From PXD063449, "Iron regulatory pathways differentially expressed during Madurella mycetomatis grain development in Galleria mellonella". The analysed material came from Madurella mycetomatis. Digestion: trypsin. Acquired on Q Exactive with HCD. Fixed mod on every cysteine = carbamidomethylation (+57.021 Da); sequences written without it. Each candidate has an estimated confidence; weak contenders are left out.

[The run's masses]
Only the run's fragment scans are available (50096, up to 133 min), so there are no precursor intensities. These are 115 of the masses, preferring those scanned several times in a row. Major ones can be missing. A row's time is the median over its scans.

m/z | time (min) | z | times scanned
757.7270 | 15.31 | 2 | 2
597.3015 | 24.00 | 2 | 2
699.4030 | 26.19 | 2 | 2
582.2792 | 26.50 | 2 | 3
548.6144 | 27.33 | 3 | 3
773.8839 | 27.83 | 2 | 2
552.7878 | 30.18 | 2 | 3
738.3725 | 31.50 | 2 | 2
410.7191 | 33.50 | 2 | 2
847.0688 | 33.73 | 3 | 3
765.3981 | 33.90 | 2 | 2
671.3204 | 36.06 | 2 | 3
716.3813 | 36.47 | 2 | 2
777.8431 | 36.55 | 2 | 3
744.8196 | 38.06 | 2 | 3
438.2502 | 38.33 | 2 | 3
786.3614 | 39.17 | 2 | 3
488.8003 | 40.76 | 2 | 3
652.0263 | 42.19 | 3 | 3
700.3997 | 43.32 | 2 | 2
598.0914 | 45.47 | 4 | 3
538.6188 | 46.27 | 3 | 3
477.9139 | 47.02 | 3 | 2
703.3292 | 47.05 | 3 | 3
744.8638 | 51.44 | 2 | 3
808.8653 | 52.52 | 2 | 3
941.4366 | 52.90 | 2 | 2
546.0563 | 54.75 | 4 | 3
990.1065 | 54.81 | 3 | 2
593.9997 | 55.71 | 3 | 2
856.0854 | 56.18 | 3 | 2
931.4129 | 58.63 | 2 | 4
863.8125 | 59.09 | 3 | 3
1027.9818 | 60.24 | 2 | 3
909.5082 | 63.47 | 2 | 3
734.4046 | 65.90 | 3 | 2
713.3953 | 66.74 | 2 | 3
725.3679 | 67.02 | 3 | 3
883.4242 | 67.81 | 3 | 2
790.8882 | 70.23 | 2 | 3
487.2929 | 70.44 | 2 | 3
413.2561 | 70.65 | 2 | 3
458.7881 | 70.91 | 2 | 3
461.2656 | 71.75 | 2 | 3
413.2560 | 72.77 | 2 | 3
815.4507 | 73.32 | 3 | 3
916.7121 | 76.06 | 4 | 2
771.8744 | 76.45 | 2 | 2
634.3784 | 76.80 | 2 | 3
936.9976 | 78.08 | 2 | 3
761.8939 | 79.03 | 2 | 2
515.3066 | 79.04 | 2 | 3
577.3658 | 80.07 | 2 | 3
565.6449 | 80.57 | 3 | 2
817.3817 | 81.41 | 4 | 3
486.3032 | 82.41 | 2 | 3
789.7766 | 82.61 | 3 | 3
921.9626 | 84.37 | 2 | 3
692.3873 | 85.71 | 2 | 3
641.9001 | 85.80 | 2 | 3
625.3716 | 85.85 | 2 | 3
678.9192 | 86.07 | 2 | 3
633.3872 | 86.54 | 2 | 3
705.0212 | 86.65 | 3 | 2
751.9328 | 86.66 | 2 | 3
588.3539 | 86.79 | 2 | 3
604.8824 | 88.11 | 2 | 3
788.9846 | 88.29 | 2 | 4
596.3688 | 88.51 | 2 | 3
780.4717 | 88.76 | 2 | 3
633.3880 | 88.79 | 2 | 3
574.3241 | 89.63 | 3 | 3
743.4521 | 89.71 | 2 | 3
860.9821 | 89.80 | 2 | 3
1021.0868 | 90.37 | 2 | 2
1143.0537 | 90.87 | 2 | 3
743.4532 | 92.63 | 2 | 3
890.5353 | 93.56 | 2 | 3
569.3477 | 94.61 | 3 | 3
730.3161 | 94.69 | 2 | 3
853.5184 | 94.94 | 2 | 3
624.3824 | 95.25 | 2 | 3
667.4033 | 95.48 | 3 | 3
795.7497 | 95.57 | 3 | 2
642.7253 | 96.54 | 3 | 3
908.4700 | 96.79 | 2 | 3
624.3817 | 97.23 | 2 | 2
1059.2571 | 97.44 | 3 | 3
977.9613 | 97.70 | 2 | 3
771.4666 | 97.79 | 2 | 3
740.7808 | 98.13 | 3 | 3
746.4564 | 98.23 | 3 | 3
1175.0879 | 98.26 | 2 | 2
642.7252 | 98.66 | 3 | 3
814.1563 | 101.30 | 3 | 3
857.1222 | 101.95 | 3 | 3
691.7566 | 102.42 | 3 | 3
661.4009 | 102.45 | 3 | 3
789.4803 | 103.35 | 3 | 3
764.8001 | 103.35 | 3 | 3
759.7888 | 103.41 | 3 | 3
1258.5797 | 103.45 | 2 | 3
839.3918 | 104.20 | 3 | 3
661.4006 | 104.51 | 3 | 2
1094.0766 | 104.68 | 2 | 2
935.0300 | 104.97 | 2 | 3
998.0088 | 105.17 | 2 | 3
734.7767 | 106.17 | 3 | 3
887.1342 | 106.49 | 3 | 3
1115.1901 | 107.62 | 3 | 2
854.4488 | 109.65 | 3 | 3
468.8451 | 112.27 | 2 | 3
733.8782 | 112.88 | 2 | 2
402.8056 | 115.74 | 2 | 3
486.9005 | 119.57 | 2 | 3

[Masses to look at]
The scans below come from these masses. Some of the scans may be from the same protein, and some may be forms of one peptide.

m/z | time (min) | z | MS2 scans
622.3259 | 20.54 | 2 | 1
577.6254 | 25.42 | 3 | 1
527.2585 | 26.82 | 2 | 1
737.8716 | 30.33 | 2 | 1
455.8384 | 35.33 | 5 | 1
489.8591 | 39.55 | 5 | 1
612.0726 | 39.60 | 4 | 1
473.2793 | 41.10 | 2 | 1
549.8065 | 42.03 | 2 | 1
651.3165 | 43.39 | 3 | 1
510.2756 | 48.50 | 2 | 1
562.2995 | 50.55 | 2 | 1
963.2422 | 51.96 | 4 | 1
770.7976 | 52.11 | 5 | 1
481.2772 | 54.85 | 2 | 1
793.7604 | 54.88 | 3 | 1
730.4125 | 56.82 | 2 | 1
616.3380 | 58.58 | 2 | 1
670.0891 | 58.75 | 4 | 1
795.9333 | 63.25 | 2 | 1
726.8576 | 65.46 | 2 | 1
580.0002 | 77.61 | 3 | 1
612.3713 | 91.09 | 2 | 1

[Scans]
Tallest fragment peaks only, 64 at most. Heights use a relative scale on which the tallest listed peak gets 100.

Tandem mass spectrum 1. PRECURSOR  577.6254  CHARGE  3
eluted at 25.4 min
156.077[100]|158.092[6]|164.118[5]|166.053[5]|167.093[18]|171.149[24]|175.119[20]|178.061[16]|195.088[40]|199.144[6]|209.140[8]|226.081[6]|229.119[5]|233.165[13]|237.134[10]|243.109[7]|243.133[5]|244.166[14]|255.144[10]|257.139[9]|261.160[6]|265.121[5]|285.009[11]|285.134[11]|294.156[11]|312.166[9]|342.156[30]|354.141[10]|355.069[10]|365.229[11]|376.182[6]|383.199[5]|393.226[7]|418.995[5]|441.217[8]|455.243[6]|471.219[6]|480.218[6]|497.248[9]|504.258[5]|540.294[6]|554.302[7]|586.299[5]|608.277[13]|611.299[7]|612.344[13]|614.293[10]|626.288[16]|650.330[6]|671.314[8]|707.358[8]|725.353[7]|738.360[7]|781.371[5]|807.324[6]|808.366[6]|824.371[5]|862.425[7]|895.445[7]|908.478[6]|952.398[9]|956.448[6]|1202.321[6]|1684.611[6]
Top candidate: VVGHFISEHVENAGVH
Confidence: 0.99
Source protein: Pyrimidine-specific carbamoyl phosphate synthase-aspartate carbamoyl transferase (MMYC01_201865, A0A175WE74)
What each peak is: 156.077 y1 | 342.156 int(GHF) | 171.149 a2 | 626.288 y6 | 608.277 y6-H2O | 294.156 y3-H2O | 365.229 a4 | 237.134 y2-H2O | 255.144 y2 | 354.141 int(SEH) | 497.248 y5 | 312.166 y3 | 707.358 y7-H2O | 862.425 y8 | 243.109 int(NAG) | 725.353 y7 | 393.226 b4 | 738.360 y13(2+) | 455.243 int(GHFI) | 199.144 b2 | 540.294 b5 | 480.218 y5-NH3 | 383.199 y4

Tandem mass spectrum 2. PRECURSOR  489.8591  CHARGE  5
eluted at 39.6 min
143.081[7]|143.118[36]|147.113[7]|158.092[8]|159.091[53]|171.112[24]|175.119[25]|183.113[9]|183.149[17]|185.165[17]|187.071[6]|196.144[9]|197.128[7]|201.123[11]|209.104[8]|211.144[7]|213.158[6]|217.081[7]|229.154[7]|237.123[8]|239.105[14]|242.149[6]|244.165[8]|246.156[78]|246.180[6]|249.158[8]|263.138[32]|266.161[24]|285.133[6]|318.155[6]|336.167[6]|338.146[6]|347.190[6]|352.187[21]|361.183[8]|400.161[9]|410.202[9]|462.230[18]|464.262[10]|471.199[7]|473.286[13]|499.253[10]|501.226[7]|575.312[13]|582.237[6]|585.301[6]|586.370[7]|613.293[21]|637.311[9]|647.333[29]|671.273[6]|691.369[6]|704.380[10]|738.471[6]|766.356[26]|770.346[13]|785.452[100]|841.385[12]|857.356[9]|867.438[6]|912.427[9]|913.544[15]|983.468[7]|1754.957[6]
Top candidate: VAAVEAHFDAWPTHKPIITDAR
Confidence: 0.90
Source protein: Pyrimidine-specific carbamoyl phosphate synthase-aspartate carbamoyl transferase (MMYC01_201865, A0A175WE74)
What each peak is: 785.452 y7 | 246.156 y2 | 159.091 Imm-W | 143.118 a2 | 175.119 y1 | 266.161 int(HK) | 171.112 b2 | 462.230 y4 | 183.149 int(PI-CO) | 913.544 y8 | 575.312 y5 | 464.262 int(PTHK) | 400.161 int(HFD) | 158.092 y1-NH3 | 361.183 y3 | 209.104 int(AH) | 471.199 int(AHFD) | 211.144 int(PI) | 143.081 int(AA) | 217.081 int(TD) | 285.133 int(HF) | 338.146 int(EAH) | 187.071 int(DA) | 336.167 int(PTH) | 242.149 b3 | 318.155 int(PTH-H2O)

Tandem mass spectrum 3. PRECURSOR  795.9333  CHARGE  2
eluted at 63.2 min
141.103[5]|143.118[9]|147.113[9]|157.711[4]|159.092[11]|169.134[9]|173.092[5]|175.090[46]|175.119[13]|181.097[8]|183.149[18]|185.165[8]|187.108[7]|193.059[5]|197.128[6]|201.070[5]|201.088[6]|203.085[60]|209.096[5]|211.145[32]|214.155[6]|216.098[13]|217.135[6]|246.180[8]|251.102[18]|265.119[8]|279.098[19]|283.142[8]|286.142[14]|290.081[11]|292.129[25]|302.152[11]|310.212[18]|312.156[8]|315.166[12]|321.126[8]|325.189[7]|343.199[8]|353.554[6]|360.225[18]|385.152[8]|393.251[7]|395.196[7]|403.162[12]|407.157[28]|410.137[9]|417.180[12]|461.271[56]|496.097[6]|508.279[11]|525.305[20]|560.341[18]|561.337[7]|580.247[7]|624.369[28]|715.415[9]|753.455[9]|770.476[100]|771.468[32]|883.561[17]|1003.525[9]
Top candidate: MAVDYQIPLVTNVK
Confidence: 0.99
Source protein: Pyrimidine-specific carbamoyl phosphate synthase-aspartate carbamoyl transferase (MMYC01_201865, A0A175WE74)
What each peak is: 770.476 y7 | 203.085 b2 | 461.271 y4 | 175.090 a2 | 211.145 int(IP) | 407.157 int(DYQ) | 624.369 int(PLVTNV) | 292.129 int(YQ) | 525.305 int(PLVTN) | 279.098 int(DY) | 360.225 y3 | 560.341 y5 | 183.149 int(IP-CO) | 310.212 int(PLV) | 251.102 int(DY-CO) | 883.561 y8 | 286.142 int(AVD) | 216.098 int(TN) | 417.180 b4 | 315.166 int(VTN) | 302.152 b3 | 753.455 y7-NH3 | 147.113 y1 | 246.180 y2 | 343.199 y3-NH3 | 580.247 b5

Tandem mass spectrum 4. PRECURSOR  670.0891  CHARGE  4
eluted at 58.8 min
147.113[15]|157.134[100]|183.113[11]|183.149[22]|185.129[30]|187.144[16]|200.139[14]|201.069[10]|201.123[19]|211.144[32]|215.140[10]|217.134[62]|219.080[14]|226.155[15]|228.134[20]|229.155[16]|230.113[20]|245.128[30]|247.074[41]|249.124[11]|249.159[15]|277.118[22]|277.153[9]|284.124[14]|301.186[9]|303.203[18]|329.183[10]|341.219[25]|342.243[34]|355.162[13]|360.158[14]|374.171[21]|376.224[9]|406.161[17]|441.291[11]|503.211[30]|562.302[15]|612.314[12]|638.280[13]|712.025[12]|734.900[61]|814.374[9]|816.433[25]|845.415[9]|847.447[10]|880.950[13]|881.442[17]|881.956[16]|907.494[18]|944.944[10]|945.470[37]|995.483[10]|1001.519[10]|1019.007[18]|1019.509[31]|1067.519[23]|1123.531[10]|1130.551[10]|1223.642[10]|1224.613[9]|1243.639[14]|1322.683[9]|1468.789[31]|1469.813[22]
Top candidate: AIMDIPFEEYPKIERPADCVGVK
Confidence: 0.99
Source protein: Pyrimidine-specific carbamoyl phosphate synthase-aspartate carbamoyl transferase (MMYC01_201865, A0A175WE74)
What each peak is: 157.134 a2 | 734.900 y13(2+) | 945.470 y16(2+) | 1468.789 y13 | 1019.509 y17(2+) M+1 | 185.129 b2 | 503.211 int(PFEE) | 816.433 y14(2+) | 1067.519 y18(2+) | 374.171 int(PFE) | 303.203 y3 | 1019.007 y17(2+) | 406.161 int(FEE) | 229.155 y2-NH3 | 147.113 y1 | 562.302 y5 | 1243.639 y11 | 360.158 int(IMD) | 284.124 int(PAD) | 880.950 y15(2+) | 712.025 y18(3+) | 1130.551 y10 | 1001.519 y9 | 845.415 y8

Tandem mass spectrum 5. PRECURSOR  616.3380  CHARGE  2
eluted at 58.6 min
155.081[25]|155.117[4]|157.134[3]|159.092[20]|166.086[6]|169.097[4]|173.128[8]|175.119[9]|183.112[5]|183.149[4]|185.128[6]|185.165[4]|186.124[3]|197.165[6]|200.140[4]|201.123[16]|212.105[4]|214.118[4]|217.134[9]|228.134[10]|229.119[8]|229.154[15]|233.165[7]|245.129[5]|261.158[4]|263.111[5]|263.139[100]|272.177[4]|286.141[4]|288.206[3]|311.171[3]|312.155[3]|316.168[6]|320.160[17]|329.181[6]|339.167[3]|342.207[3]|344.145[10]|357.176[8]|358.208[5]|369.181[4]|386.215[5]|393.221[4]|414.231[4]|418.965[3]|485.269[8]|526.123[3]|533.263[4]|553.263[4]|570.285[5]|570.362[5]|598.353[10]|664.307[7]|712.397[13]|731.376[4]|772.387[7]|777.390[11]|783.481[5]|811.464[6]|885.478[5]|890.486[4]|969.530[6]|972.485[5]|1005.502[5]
Top candidate: KIGDALNVTGPF
Confidence: 0.99
Source protein: Pyrimidine-specific carbamoyl phosphate synthase-aspartate carbamoyl transferase (MMYC01_201865, A0A175WE74)
What each peak is: 263.139 y2 | 320.160 y3 | 712.397 b7 | 598.353 b6 | 357.176 int(IGDA) | 485.269 b5 | 969.530 b10 | 811.464 b8 | 166.086 y1 | 570.362 a6 | 972.485 y10-H2O | 245.129 y2-H2O | 286.141 int(IGD) | 414.231 b4

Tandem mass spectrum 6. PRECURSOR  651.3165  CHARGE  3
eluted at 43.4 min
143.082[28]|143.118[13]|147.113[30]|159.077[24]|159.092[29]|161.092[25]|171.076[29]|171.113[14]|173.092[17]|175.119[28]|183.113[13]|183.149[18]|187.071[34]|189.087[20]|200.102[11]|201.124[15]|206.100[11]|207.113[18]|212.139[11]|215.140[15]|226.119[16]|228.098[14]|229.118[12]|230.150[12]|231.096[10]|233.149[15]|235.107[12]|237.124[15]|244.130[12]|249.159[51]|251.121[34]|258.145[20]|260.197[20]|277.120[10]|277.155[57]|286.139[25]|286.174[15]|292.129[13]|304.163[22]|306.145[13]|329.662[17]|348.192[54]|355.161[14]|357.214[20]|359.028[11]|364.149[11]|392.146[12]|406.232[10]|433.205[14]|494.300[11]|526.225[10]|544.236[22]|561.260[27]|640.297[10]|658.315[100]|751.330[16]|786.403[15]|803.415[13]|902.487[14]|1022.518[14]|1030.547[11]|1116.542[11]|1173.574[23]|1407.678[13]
Top candidate: STGEVASFGSDKYEAYLK
Confidence: 0.90
Source protein: Pyrimidine-specific carbamoyl phosphate synthase-aspartate carbamoyl transferase (MMYC01_201865, A0A175WE74)
What each peak is: 147.113 y1 | 171.076 b2-H2O | 161.092 a2 | 1173.574 y10 | 260.197 y2 | 189.087 b2 | 786.403 y6 | 228.098 b3-H2O | 1407.678 y12 | 494.300 y4 | 406.232 y3-NH3

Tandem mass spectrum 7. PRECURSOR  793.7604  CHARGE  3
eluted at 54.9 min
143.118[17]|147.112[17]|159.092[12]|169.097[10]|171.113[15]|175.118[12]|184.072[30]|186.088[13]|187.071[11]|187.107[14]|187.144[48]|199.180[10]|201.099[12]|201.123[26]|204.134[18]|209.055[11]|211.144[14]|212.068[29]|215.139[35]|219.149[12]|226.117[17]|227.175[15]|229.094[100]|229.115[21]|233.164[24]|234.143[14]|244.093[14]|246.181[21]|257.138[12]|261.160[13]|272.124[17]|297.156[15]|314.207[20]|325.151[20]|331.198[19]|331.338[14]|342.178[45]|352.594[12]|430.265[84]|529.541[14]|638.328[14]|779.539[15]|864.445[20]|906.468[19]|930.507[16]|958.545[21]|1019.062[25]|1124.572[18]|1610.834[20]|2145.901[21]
Top candidate: NNILLSIGSYKDKEEMLPSVK isolated at M+1
Confidence: 0.90
Source protein: Pyrimidine-specific carbamoyl phosphate synthase-aspartate carbamoyl transferase (MMYC01_201865, A0A175WE74)
What each peak is: 229.094 b2 | 430.265 y4 | 342.178 b3 | 212.068 b2-NH3 | 1019.062 y18(2+) | 246.181 y2 | 1610.834 y14 | 314.207 int(LLS) | 325.151 b3-NH3 | 147.112 y1 | 201.099 a2

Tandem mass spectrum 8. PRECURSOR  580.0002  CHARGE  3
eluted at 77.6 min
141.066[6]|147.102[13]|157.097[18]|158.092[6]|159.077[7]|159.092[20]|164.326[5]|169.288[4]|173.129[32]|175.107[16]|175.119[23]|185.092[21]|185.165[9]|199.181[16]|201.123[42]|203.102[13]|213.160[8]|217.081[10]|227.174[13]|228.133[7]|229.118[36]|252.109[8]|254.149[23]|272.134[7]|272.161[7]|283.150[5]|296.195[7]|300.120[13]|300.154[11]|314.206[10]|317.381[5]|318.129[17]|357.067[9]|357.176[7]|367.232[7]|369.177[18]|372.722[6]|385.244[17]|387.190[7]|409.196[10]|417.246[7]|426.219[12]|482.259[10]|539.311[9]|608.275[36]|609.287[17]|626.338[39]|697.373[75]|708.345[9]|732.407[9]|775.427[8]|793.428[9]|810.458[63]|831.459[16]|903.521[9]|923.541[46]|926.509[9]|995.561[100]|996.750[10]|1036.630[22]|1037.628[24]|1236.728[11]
Top candidate: TTDLASILLLASLHNR
Confidence: 0.99
Source protein: Pyrimidine-specific carbamoyl phosphate synthase-aspartate carbamoyl transferase (MMYC01_201865, A0A175WE74)
What each peak is: 697.373 y6 | 810.458 y7 | 923.541 y8 | 626.338 y5 | 1037.628 y9 M+1 | 254.149 int(LAS-H2O) | 175.119 y1 | 1036.630 y9 | 185.092 b2-H2O | 318.129 b3 | 385.244 int(LASI) | 175.107 a2 | 300.120 b3-H2O | 203.102 b2 | 426.219 y3 | 300.154 int(DLA) | 1236.728 y11 | 314.206 int(SIL) | 409.196 y3-NH3 | 539.311 y4 | 793.428 y7-NH3 | 272.161 int(LAS) | 272.134 y2-NH3 | 387.190 int(DLAS) | 296.195 int(SIL-H2O) | 158.092 y1-NH3

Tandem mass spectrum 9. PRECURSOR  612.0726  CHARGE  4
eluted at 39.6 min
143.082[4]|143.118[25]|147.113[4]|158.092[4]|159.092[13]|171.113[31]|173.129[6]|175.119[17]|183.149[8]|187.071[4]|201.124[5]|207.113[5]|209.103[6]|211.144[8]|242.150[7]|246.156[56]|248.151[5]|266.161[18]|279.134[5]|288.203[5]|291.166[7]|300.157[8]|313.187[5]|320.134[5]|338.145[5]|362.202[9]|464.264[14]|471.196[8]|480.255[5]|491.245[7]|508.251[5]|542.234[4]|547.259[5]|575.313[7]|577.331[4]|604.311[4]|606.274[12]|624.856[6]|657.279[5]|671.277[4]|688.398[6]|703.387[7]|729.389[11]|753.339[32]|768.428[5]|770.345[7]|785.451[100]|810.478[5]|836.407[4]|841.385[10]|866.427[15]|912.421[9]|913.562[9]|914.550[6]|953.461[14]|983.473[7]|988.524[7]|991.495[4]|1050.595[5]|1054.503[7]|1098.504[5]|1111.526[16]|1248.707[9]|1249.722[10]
Same neutral mass as scan 2, in a different charge state and at about the same time. Recurring here: that scan's b2, b3, y1, y2, y5 and y7.
Top candidate: VAAVEAHFDAWPTHKPIITDAR
Confidence: 0.99
Source protein: Pyrimidine-specific carbamoyl phosphate synthase-aspartate carbamoyl transferase (MMYC01_201865, A0A175WE74)
What each peak is: 785.451 y7 | 246.156 y2 | 171.113 b2 | 143.118 a2 | 266.161 int(HK) | 175.119 y1 | 464.264 int(PTHK) | 159.092 Imm-W | 1248.707 y11 | 300.157 int(AVE) | 183.149 int(PI-CO) | 471.196 int(AHFD) | 211.144 int(PI) | 575.313 y5 | 242.150 b3 | 688.398 y6 | 209.103 int(AH) | 624.856 y11(2+) | 338.145 int(EAH) | 320.134 int(EAH-H2O) | 768.428 y7-NH3 | 187.071 int(DA) | 158.092 y1-NH3 | 143.082 int(AA)

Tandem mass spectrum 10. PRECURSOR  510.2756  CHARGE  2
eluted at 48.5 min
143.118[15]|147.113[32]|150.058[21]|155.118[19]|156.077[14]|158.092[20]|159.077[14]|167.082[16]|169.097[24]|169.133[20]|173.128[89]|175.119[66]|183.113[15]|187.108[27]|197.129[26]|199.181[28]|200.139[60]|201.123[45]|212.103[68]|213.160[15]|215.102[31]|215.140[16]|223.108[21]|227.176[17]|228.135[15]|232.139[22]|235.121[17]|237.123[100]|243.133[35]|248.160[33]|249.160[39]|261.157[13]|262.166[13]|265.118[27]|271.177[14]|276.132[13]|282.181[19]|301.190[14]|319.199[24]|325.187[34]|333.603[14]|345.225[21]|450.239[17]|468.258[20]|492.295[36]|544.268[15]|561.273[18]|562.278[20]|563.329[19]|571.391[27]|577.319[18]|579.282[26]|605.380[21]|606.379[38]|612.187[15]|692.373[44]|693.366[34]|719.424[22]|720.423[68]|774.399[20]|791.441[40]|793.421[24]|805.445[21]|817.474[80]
Top candidate: VDLIEMATK
Confidence: 0.99
Source protein: Pyrimidine-specific carbamoyl phosphate synthase-aspartate carbamoyl transferase (MMYC01_201865, A0A175WE74)
What each peak is: 692.373 y6 | 248.160 y2 | 147.113 y1 | 215.102 b2 | 187.108 a2 | 579.282 y5 | 319.199 y3 | 805.445 y7 | 561.273 y5-H2O | 450.239 y4 | 301.190 y3-H2O

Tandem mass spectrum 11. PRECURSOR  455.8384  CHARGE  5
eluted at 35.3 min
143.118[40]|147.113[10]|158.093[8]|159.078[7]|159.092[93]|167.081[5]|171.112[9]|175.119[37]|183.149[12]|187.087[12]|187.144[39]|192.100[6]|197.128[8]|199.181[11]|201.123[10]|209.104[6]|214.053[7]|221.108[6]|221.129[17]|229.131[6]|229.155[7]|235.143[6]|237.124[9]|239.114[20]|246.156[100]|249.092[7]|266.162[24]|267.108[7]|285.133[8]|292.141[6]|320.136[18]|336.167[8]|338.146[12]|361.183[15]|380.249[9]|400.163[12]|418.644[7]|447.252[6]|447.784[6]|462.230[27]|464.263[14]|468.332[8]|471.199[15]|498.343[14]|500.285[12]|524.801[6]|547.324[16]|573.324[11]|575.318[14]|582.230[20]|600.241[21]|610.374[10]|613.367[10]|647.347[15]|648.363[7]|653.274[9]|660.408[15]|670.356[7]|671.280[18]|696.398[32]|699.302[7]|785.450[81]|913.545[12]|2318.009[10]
Against scan 2, this peptide measures about 170.10 Da lighter. Shared peaks include that scan's y1, y2, y3, y4, y5, y7 and y8.
Top candidate: AVEAHFDAWPTHKPIITDAR
Confidence: 0.90
Source protein: Pyrimidine-specific carbamoyl phosphate synthase-aspartate carbamoyl transferase (MMYC01_201865, A0A175WE74)
What each peak is: 246.156 y2 | 159.092 Imm-W | 785.450 y7 | 143.118 a2 | 175.119 y1 | 462.230 y4 | 266.162 int(HK) | 239.114 int(TH) | 320.136 int(EAH-H2O) | 361.183 y3 | 471.199 int(AHFD) | 464.263 int(PTHK) | 575.318 y5 | 913.545 y8 | 400.163 int(HFD) | 338.146 int(EAH) | 171.112 b2 | 336.167 int(PTH) | 285.133 int(HF) | 158.093 y1-NH3 | 209.104 int(AH) | 229.131 y2-NH3

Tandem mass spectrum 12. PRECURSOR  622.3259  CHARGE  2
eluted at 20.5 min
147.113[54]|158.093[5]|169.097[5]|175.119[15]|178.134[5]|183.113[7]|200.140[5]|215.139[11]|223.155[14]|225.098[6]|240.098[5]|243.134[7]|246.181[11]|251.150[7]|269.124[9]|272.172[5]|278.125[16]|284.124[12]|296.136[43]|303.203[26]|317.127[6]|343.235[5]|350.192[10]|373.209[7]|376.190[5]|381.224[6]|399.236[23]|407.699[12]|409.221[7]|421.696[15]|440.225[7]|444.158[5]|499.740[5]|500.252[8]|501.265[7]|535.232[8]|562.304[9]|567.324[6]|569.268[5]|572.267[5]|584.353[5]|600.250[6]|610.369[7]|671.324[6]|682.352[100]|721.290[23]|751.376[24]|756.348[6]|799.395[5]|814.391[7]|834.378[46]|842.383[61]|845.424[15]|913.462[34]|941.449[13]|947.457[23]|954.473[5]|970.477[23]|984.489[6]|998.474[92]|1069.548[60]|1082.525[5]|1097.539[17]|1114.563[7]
Relative to scan 4, this peptide measures about 1433.69 Da lighter. Shared peaks include that scan's y1, y3, y5 and y8.
Top candidate: IERPADCVGVK
Confidence: 0.99
Source protein: Pyrimidine-specific carbamoyl phosphate synthase-aspartate carbamoyl transferase (MMYC01_201865, A0A175WE74)
What each peak is: 682.352 b6 | 998.474 b9 | 842.383 b7 | 1069.548 a10 | 147.113 y1 | 913.462 a8 | 303.203 y3 | 970.477 a9 | 399.236 b3 | 1097.539 b10 | 845.424 y8 | 421.696 b7(2+) | 941.449 b8 | 284.124 int(PAD) | 246.181 y2 | 215.139 a2 | 562.304 y5 | 814.391 a7 | 243.134 b2 | 440.225 int(RPAD) | 501.265 y9(2+) | 984.489 y9-NH3 | 317.127 int(CVG) | 567.324 b5 | 381.224 b3-H2O | 444.158 int(PADC) | 499.740 b9(2+) | 169.097 int(PA)

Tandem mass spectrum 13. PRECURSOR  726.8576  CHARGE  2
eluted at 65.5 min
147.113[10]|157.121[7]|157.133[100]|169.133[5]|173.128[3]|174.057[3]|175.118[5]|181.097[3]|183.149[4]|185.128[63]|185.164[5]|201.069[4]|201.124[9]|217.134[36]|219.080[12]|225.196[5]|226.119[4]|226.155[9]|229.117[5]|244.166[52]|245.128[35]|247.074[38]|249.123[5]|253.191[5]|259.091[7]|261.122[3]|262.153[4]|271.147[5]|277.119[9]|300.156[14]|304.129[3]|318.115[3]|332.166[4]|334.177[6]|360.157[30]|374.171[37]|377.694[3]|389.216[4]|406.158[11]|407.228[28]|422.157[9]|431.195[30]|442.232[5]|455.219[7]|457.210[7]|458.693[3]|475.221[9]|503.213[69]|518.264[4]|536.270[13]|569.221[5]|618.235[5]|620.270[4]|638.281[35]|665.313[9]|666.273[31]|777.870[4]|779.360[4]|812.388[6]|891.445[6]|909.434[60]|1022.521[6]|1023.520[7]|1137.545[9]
Against scan 4, the neutral mass is about 1224.63 Da lighter. Shared peaks include that scan's b2 and y1. Shifted by that mass: scan 4's y13 to 244.166 (y2 here).
Top candidate: AIMDIPFEEYPK
Confidence: 0.99
Source protein: Pyrimidine-specific carbamoyl phosphate synthase-aspartate carbamoyl transferase (MMYC01_201865, A0A175WE74)
What each peak is: 157.133 a2 | 503.213 int(PFEE) | 185.128 b2 | 909.434 y7 | 244.166 y2 | 247.074 int(MD) | 374.171 int(PFE) | 217.134 int(PF-CO) | 245.128 int(PF) | 666.273 int(PFEEY) | 360.157 int(IMD) | 431.195 b4 | 407.228 y3 | 536.270 y4 | 219.080 int(MD-CO) | 406.158 int(FEE) | 147.113 y1 | 422.157 int(EEY) | 226.155 y2-H2O | 1137.545 y9 | 201.124 int(DI-CO) | 665.313 y5 | 277.119 int(FE) | 1023.520 y8 M+1 | 259.091 int(EE) | 455.219 y7(2+) | 457.210 int(MDIP) | 1022.521 y8 | 812.388 y6 | 229.117 int(DI) | 249.123 int(FE-CO) | 569.221 int(FEEY) | 518.264 y4-H2O | 389.216 y3-H2O | 261.122 int(YP)

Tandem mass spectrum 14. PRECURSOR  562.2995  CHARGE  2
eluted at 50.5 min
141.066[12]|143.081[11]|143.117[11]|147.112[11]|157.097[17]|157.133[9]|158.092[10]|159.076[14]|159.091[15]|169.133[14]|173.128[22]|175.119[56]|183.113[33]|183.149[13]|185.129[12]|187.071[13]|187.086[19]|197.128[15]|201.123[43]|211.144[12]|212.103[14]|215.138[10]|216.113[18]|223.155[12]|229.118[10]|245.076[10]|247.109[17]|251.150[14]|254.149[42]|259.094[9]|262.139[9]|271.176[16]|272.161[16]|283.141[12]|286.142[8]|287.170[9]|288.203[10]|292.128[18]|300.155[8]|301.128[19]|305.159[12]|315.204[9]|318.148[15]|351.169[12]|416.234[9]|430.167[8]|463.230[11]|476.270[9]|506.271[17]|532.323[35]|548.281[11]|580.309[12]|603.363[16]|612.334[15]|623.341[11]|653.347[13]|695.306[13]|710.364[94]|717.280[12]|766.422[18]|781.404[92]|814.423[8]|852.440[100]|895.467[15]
Top candidate: ASIAAGFSMIR
Confidence: 0.99
Source protein: Pyrimidine-specific carbamoyl phosphate synthase-aspartate carbamoyl transferase (MMYC01_201865, A0A175WE74)
What each peak is: 852.440 y8 | 710.364 y6 | 781.404 y7 | 175.119 y1 | 201.123 int(SI) | 254.149 b3-H2O | 183.113 int(SI-H2O) | 173.128 int(SI-CO) | 292.128 int(GFS) | 506.271 y4 | 272.161 b3 | 271.176 y2-NH3 | 159.076 b2 | 653.347 y5 | 141.066 b2-H2O | 185.129 int(IA) | 143.081 int(AA) | 288.203 y2 | 158.092 y1-NH3 | 157.133 int(IA-CO)

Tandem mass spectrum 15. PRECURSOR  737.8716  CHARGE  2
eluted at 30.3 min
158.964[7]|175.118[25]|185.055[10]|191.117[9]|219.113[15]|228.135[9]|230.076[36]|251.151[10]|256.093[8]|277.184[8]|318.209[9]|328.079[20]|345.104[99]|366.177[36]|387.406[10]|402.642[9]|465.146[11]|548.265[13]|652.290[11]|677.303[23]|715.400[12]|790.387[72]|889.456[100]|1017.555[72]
Top candidate: DNDIKVIECNVR
Confidence: 0.99
Source protein: Pyrimidine-specific carbamoyl phosphate synthase-aspartate carbamoyl transferase (MMYC01_201865, A0A175WE74)
What each peak is: 889.456 y7 | 345.104 b3 | 1017.555 y8 | 790.387 y6 | 230.076 b2 | 175.118 y1 | 677.303 y5 | 328.079 b3-NH3 | 548.265 y4

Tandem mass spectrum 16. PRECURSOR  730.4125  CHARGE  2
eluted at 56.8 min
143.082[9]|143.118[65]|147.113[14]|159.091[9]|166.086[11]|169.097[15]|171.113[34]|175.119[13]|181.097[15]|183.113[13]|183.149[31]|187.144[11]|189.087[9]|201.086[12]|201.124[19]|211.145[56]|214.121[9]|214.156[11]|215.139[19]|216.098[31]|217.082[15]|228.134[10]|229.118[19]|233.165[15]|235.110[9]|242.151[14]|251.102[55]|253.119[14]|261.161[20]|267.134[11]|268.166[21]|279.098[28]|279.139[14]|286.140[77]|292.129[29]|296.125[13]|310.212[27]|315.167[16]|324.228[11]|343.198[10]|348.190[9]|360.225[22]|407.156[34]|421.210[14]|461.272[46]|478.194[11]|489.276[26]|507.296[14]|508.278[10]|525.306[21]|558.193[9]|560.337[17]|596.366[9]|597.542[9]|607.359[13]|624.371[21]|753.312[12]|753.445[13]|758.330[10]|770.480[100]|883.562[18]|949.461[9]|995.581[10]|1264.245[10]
Against scan 3, the neutral mass is about 131.04 Da lighter. Shared peaks include that scan's y1, y3, y4, y5, y7 and y8. Shifted by that mass: that scan's b3 to 171.113 (b2 here), b4 to 286.140 (b3 here).
Top candidate: AVDYQIPLVTNVK
Confidence: 0.99
Source protein: Pyrimidine-specific carbamoyl phosphate synthase-aspartate carbamoyl transferase (MMYC01_201865, A0A175WE74)
What each peak is: 770.480 y7 | 286.140 b3 | 143.118 a2 | 461.272 y4 | 171.113 b2 | 407.156 int(DYQ) | 310.212 int(PLV) | 360.225 y3 | 624.371 int(PLVTNV) | 525.306 int(PLVTN) | 883.562 y8 | 560.337 y5 | 315.167 int(VTN) | 147.113 y1 | 753.445 y7-NH3 | 324.228 int(IPL) | 343.198 y3-NH3

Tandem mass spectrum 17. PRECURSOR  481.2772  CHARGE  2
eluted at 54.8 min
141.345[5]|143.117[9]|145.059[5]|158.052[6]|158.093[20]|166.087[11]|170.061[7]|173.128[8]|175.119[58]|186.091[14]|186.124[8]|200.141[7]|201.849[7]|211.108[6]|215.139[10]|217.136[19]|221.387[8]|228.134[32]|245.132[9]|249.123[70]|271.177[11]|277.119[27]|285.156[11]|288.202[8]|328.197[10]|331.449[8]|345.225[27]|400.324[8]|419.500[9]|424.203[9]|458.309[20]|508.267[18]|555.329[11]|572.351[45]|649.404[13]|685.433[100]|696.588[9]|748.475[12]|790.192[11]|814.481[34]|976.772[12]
Top candidate: FELNIGIR
Confidence: 0.99
Source protein: Pyrimidine-specific carbamoyl phosphate synthase-aspartate carbamoyl transferase (MMYC01_201865, A0A175WE74)
What each peak is: 685.433 y6 | 249.123 a2 | 175.119 y1 | 572.351 y5 | 814.481 y7 | 228.134 int(LN) | 277.119 b2 | 345.225 y3 | 458.309 y4 | 158.093 y1-NH3 | 271.177 y2-NH3 | 285.156 int(NIG) | 555.329 y5-NH3 | 328.197 y3-NH3 | 288.202 y2 | 200.141 int(LN-CO)

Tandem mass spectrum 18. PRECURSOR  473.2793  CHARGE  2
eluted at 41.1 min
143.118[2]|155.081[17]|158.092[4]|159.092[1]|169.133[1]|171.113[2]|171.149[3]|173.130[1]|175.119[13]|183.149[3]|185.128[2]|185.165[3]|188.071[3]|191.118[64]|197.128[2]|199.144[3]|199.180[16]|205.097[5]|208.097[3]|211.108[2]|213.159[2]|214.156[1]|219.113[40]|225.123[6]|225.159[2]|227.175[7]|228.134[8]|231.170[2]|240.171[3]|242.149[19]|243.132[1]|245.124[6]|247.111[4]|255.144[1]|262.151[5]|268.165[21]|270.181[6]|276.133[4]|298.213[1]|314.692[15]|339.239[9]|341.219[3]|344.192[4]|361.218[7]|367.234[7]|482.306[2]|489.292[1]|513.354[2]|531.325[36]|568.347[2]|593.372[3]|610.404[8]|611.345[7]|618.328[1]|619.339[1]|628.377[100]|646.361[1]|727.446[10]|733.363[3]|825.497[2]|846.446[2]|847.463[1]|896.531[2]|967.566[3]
Top candidate: AFVPGLVSR
Confidence: 0.99
Source protein: Pyrimidine-specific carbamoyl phosphate synthase-aspartate carbamoyl transferase (MMYC01_201865, A0A175WE74)
What each peak is: 628.377 y6 | 191.118 a2 | 219.113 b2 | 531.325 y5 | 268.165 int(PGL) | 155.081 int(PG) | 314.692 y6(2+) | 175.119 y1 | 727.446 y7 | 367.234 int(VPGL) | 361.218 y3 | 611.345 y6-NH3 | 245.124 y2-NH3 | 270.181 int(GLV) | 262.151 y2 | 158.092 y1-NH3 | 344.192 y3-NH3 | 185.165 int(LV-CO) | 143.118 int(GL-CO) | 197.128 int(VP) | 171.113 int(GL) | 213.159 int(LV) | 169.133 int(VP-CO)

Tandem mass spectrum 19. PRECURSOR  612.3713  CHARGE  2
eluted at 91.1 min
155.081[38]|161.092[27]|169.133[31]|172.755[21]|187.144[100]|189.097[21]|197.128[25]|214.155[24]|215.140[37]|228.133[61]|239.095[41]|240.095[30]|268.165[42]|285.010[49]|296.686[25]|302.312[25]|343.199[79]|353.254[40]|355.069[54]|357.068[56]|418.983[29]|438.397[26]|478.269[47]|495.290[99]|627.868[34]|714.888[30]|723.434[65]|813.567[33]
Top candidate: TIQLPGLINIAA
Confidence: 0.55
Source protein: Pyrimidine-specific carbamoyl phosphate synthase-aspartate carbamoyl transferase (MMYC01_201865, A0A175WE74), if the peptide is right
What each peak is: 187.144 a2 | 495.290 int(PGLIN) | 343.199 b3 | 723.434 b7 | 268.165 int(LPG) | 215.140 b2 | 161.092 y2 | 197.128 b2-H2O

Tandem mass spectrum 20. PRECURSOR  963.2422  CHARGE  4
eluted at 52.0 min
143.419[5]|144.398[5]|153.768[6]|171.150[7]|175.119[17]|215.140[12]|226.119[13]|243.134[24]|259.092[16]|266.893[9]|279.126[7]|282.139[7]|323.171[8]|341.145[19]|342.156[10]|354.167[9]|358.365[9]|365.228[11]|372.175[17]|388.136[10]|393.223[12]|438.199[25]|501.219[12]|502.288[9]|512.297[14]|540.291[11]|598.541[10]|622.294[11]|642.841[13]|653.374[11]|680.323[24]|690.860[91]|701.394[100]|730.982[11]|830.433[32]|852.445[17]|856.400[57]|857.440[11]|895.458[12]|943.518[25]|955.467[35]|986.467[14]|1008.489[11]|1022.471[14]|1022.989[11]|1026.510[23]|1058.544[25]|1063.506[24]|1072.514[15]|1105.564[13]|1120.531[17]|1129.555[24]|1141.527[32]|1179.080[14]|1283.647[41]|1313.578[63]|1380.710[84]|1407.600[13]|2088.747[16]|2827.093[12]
Top candidate: VVGHFISEHVEN(deam)AGVHSGDATLVLPPQDLEPTTVQR
Confidence: 0.35
Lower-ranked matches: VVGHFISEHVENAGVHSGDATLVLPPQDLEPTTVQR isolated at M+1 (prob. 0.20)
Either deamidation, or the instrument picked a heavier isotope.
Source protein: Pyrimidine-specific carbamoyl phosphate synthase-aspartate carbamoyl transferase (MMYC01_201865, A0A175WE74), if the peptide is right
What each peak is under the best match: 701.394 y6 | 690.860 y12(2+) | 1380.710 y12 | 1283.647 y11 | 830.433 y7 | 438.199 int(PPQD) | 943.518 y8 | 1058.544 y9 | 1129.555 b22(2+) | 243.134 int(LE) | 680.323 int(PPQDLE) | 341.145 int(PQD) | 1120.531 b22-H2O(2+) | 175.119 y1 | 1179.080 b23(2+) | 512.297 a5 | 1022.471 b20(2+) | 1105.564 b10 | 226.119 int(PQ) | 215.140 int(TL) | 393.223 b4 | 365.228 a4 | 653.374 b6 | 540.291 b5 | 342.156 int(GHF) | 323.171 int(PPQ) | 171.150 a2

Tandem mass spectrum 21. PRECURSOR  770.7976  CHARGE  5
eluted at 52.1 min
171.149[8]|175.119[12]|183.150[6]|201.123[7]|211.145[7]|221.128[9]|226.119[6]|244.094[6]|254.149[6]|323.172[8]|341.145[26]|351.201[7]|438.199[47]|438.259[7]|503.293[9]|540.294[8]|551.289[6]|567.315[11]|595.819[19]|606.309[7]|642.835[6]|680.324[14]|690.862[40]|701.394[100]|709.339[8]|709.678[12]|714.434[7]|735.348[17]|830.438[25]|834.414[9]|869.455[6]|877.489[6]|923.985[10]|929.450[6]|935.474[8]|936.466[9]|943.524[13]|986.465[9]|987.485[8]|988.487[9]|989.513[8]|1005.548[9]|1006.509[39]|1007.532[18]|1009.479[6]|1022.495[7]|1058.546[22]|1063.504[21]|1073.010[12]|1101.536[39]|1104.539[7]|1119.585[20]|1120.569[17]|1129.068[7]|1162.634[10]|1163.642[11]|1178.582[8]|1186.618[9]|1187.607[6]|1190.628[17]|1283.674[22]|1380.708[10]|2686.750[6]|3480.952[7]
Top candidate: VVGHFISEHVENAGVHSGDATLVLPPQDLEPTTVQR isolated at M+1
Confidence: 0.90
Source protein: Pyrimidine-specific carbamoyl phosphate synthase-aspartate carbamoyl transferase (MMYC01_201865, A0A175WE74)
What each peak is: 701.394 y6 | 438.199 int(PPQD) | 690.862 y12(2+) | 1006.509 b9 | 341.145 int(PQD) | 830.438 y7 | 1283.674 y11 | 1058.546 y9 | 1063.504 b21-H2O(2+) | 680.324 int(PPQDLE) | 943.524 y8 | 175.119 y1 | 1380.708 y12 | 503.293 y4 | 1186.618 y10 | 988.487 b9-H2O | 986.465 b19(2+) | 323.172 int(PPQ) | 1178.582 b23(2+) | 171.149 a2 | 540.294 b5 | 1129.068 b22(2+) | 211.145 int(LP) | 201.123 int(IS) | 351.201 y6(2+) | 226.119 int(PQ) | 183.150 int(LP-CO) | 244.094 int(EN) | 869.455 b8

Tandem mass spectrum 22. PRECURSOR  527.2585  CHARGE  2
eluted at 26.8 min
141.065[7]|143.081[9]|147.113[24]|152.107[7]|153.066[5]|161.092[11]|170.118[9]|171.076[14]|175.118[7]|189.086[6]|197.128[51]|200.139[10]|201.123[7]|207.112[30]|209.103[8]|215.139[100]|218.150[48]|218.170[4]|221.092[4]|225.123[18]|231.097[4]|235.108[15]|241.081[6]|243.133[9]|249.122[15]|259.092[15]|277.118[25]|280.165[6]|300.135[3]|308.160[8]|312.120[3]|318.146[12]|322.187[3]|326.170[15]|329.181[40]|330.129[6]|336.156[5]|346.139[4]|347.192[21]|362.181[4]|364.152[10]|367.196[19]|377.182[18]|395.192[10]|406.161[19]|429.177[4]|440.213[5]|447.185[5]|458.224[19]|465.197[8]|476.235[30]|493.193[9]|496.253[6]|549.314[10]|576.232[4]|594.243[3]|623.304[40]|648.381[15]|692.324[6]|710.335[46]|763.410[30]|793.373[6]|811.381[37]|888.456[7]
Top candidate: ELTSFEEAK
Confidence: 0.99
Source protein: Pyrimidine-specific carbamoyl phosphate synthase-aspartate carbamoyl transferase (MMYC01_201865, A0A175WE74)
What each peak is: 215.139 a2 | 218.150 y2 | 710.335 y6 | 623.304 y5 | 329.181 y3-H2O | 811.381 y7 | 476.235 y4 | 207.112 int(SF-CO) | 277.118 int(FE) | 147.113 y1 | 347.192 y3 | 406.161 int(FEE) | 458.224 y4-H2O | 225.123 b2-H2O | 249.122 int(FE-CO) | 235.108 int(SF) | 259.092 int(EE) | 326.170 b3-H2O | 171.076 int(TS-H2O) | 318.146 int(TSF-H2O) | 161.092 int(TS-CO) | 364.152 int(SFE) | 200.139 y2-H2O | 243.133 b2 | 493.193 int(SFEE) | 465.197 int(TSFE) | 201.123 y2-NH3 | 241.081 int(EE-H2O) | 692.324 y6-H2O | 330.129 int(EEA) | 793.373 y7-H2O | 189.086 int(TS) | 336.156 int(TSF) | 231.097 int(EE-CO) | 346.139 int(SFE-H2O) | 312.120 int(EEA-H2O)

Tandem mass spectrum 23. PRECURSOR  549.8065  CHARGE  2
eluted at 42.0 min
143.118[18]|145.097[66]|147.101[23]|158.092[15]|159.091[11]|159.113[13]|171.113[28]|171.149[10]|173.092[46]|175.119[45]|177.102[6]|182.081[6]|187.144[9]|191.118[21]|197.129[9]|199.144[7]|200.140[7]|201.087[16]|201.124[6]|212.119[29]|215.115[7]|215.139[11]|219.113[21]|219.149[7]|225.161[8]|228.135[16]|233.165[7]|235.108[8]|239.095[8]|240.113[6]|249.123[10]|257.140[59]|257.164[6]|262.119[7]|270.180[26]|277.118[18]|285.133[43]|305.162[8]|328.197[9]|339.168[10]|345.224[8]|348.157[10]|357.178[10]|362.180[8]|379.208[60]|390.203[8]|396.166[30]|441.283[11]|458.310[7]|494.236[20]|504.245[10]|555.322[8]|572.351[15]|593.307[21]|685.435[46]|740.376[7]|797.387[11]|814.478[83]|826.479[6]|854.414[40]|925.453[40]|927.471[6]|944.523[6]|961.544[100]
Compared with scan 17, the neutral mass is about 137.06 Da heavier. The peaks in common include that scan's y1, y3, y4, y5, y6 and y7.
Top candidate: HFELNIGIR
Confidence: 0.99
Source protein: Pyrimidine-specific carbamoyl phosphate synthase-aspartate carbamoyl transferase (MMYC01_201865, A0A175WE74)
What each peak is: 961.544 y8 | 814.478 y7 | 257.140 a2 | 685.435 y6 | 175.119 y1 | 285.133 b2 | 396.166 b3-H2O | 158.092 y1-NH3 | 572.351 y5 | 441.283 y4-NH3 | 357.178 int(ELN) | 504.245 int(FELN) | 339.168 int(ELN-H2O) | 328.197 y3-NH3 | 345.224 y3 | 390.203 int(FEL) | 555.322 y5-NH3 | 458.310 y4 | 944.523 y8-NH3

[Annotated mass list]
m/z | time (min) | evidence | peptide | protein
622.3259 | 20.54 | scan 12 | IERPADCVGVK | Pyrimidine-specific carbamoyl phosphate synthase-aspartate carbamoyl transferase (A0A175WE74)
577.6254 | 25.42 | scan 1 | VVGHFISEHVENAGVH | Pyrimidine-specific carbamoyl phosphate synthase-aspartate carbamoyl transferase (A0A175WE74)
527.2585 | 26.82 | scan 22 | ELTSFEEAK | Pyrimidine-specific carbamoyl phosphate synthase-aspartate carbamoyl transferase (A0A175WE74)
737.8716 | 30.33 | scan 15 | DNDIKVIECNVR | Pyrimidine-specific carbamoyl phosphate synthase-aspartate carbamoyl transferase (A0A175WE74)
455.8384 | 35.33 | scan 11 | AVEAHFDAWPTHKPIITDAR | Pyrimidine-specific carbamoyl phosphate synthase-aspartate carbamoyl transferase (A0A175WE74)
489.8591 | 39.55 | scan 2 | VAAVEAHFDAWPTHKPIITDAR | Pyrimidine-specific carbamoyl phosphate synthase-aspartate carbamoyl transferase (A0A175WE74)
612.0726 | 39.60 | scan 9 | VAAVEAHFDAWPTHKPIITDAR | Pyrimidine-specific carbamoyl phosphate synthase-aspartate carbamoyl transferase (A0A175WE74)
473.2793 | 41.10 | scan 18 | AFVPGLVSR | Pyrimidine-specific carbamoyl phosphate synthase-aspartate carbamoyl transferase (A0A175WE74)
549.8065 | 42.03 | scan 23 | HFELNIGIR | Pyrimidine-specific carbamoyl phosphate synthase-aspartate carbamoyl transferase (A0A175WE74)
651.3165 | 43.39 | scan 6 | STGEVASFGSDKYEAYLK | Pyrimidine-specific carbamoyl phosphate synthase-aspartate carbamoyl transferase (A0A175WE74)
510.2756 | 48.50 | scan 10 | VDLIEMATK | Pyrimidine-specific carbamoyl phosphate synthase-aspartate carbamoyl transferase (A0A175WE74)
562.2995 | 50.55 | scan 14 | ASIAAGFSMIR | Pyrimidine-specific carbamoyl phosphate synthase-aspartate carbamoyl transferase (A0A175WE74)
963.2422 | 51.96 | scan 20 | VVGHFISEHVEN(deam)AGVHSGDATLVLPPQDLEPTTVQR (only a guess) | Pyrimidine-specific carbamoyl phosphate synthase-aspartate carbamoyl transferase (A0A175WE74), if the peptide is right
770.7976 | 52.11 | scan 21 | VVGHFISEHVENAGVHSGDATLVLPPQDLEPTTVQR isolated at M+1 | Pyrimidine-specific carbamoyl phosphate synthase-aspartate carbamoyl transferase (A0A175WE74)
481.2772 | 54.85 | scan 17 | FELNIGIR | Pyrimidine-specific carbamoyl phosphate synthase-aspartate carbamoyl transferase (A0A175WE74)
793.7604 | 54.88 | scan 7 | NNILLSIGSYKDKEEMLPSVK isolated at M+1 | Pyrimidine-specific carbamoyl phosphate synthase-aspartate carbamoyl transferase (A0A175WE74)
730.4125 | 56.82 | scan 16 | AVDYQIPLVTNVK | Pyrimidine-specific carbamoyl phosphate synthase-aspartate carbamoyl transferase (A0A175WE74)
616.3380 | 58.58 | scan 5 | KIGDALNVTGPF | Pyrimidine-specific carbamoyl phosphate synthase-aspartate carbamoyl transferase (A0A175WE74)
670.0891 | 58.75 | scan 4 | AIMDIPFEEYPKIERPADCVGVK | Pyrimidine-specific carbamoyl phosphate synthase-aspartate carbamoyl transferase (A0A175WE74)
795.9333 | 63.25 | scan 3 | MAVDYQIPLVTNVK | Pyrimidine-specific carbamoyl phosphate synthase-aspartate carbamoyl transferase (A0A175WE74)
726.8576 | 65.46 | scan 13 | AIMDIPFEEYPK | Pyrimidine-specific carbamoyl phosphate synthase-aspartate carbamoyl transferase (A0A175WE74)
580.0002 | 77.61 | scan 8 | TTDLASILLLASLHNR | Pyrimidine-specific carbamoyl phosphate synthase-aspartate carbamoyl transferase (A0A175WE74)
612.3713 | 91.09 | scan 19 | TIQLPGLINIAA (uncertain) | Pyrimidine-specific carbamoyl phosphate synthase-aspartate carbamoyl transferase (A0A175WE74), if the peptide is right

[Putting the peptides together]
- Scans 1, 2, 3, 4, 5, 6, 7, 8, 9, 10, 11, 12, 13, 14, 15, 16, 17, 18, 21, 22 and 23: 20 peptides of Pyrimidine-specific carbamoyl phosphate synthase-aspartate carbamoyl transferase (MMYC01_201865, A0A175WE74). These scans cover residues 1123-1131, 1202-1237, 1244-1255, 1263-1274, 1288-1319, 1341-1358, 1370-1390, 1472-1485, 1497-1505, 1524-1532, 1543-1553 and 1622-1659 of its 2245 residues. Scans 19 and 20 may belong here too.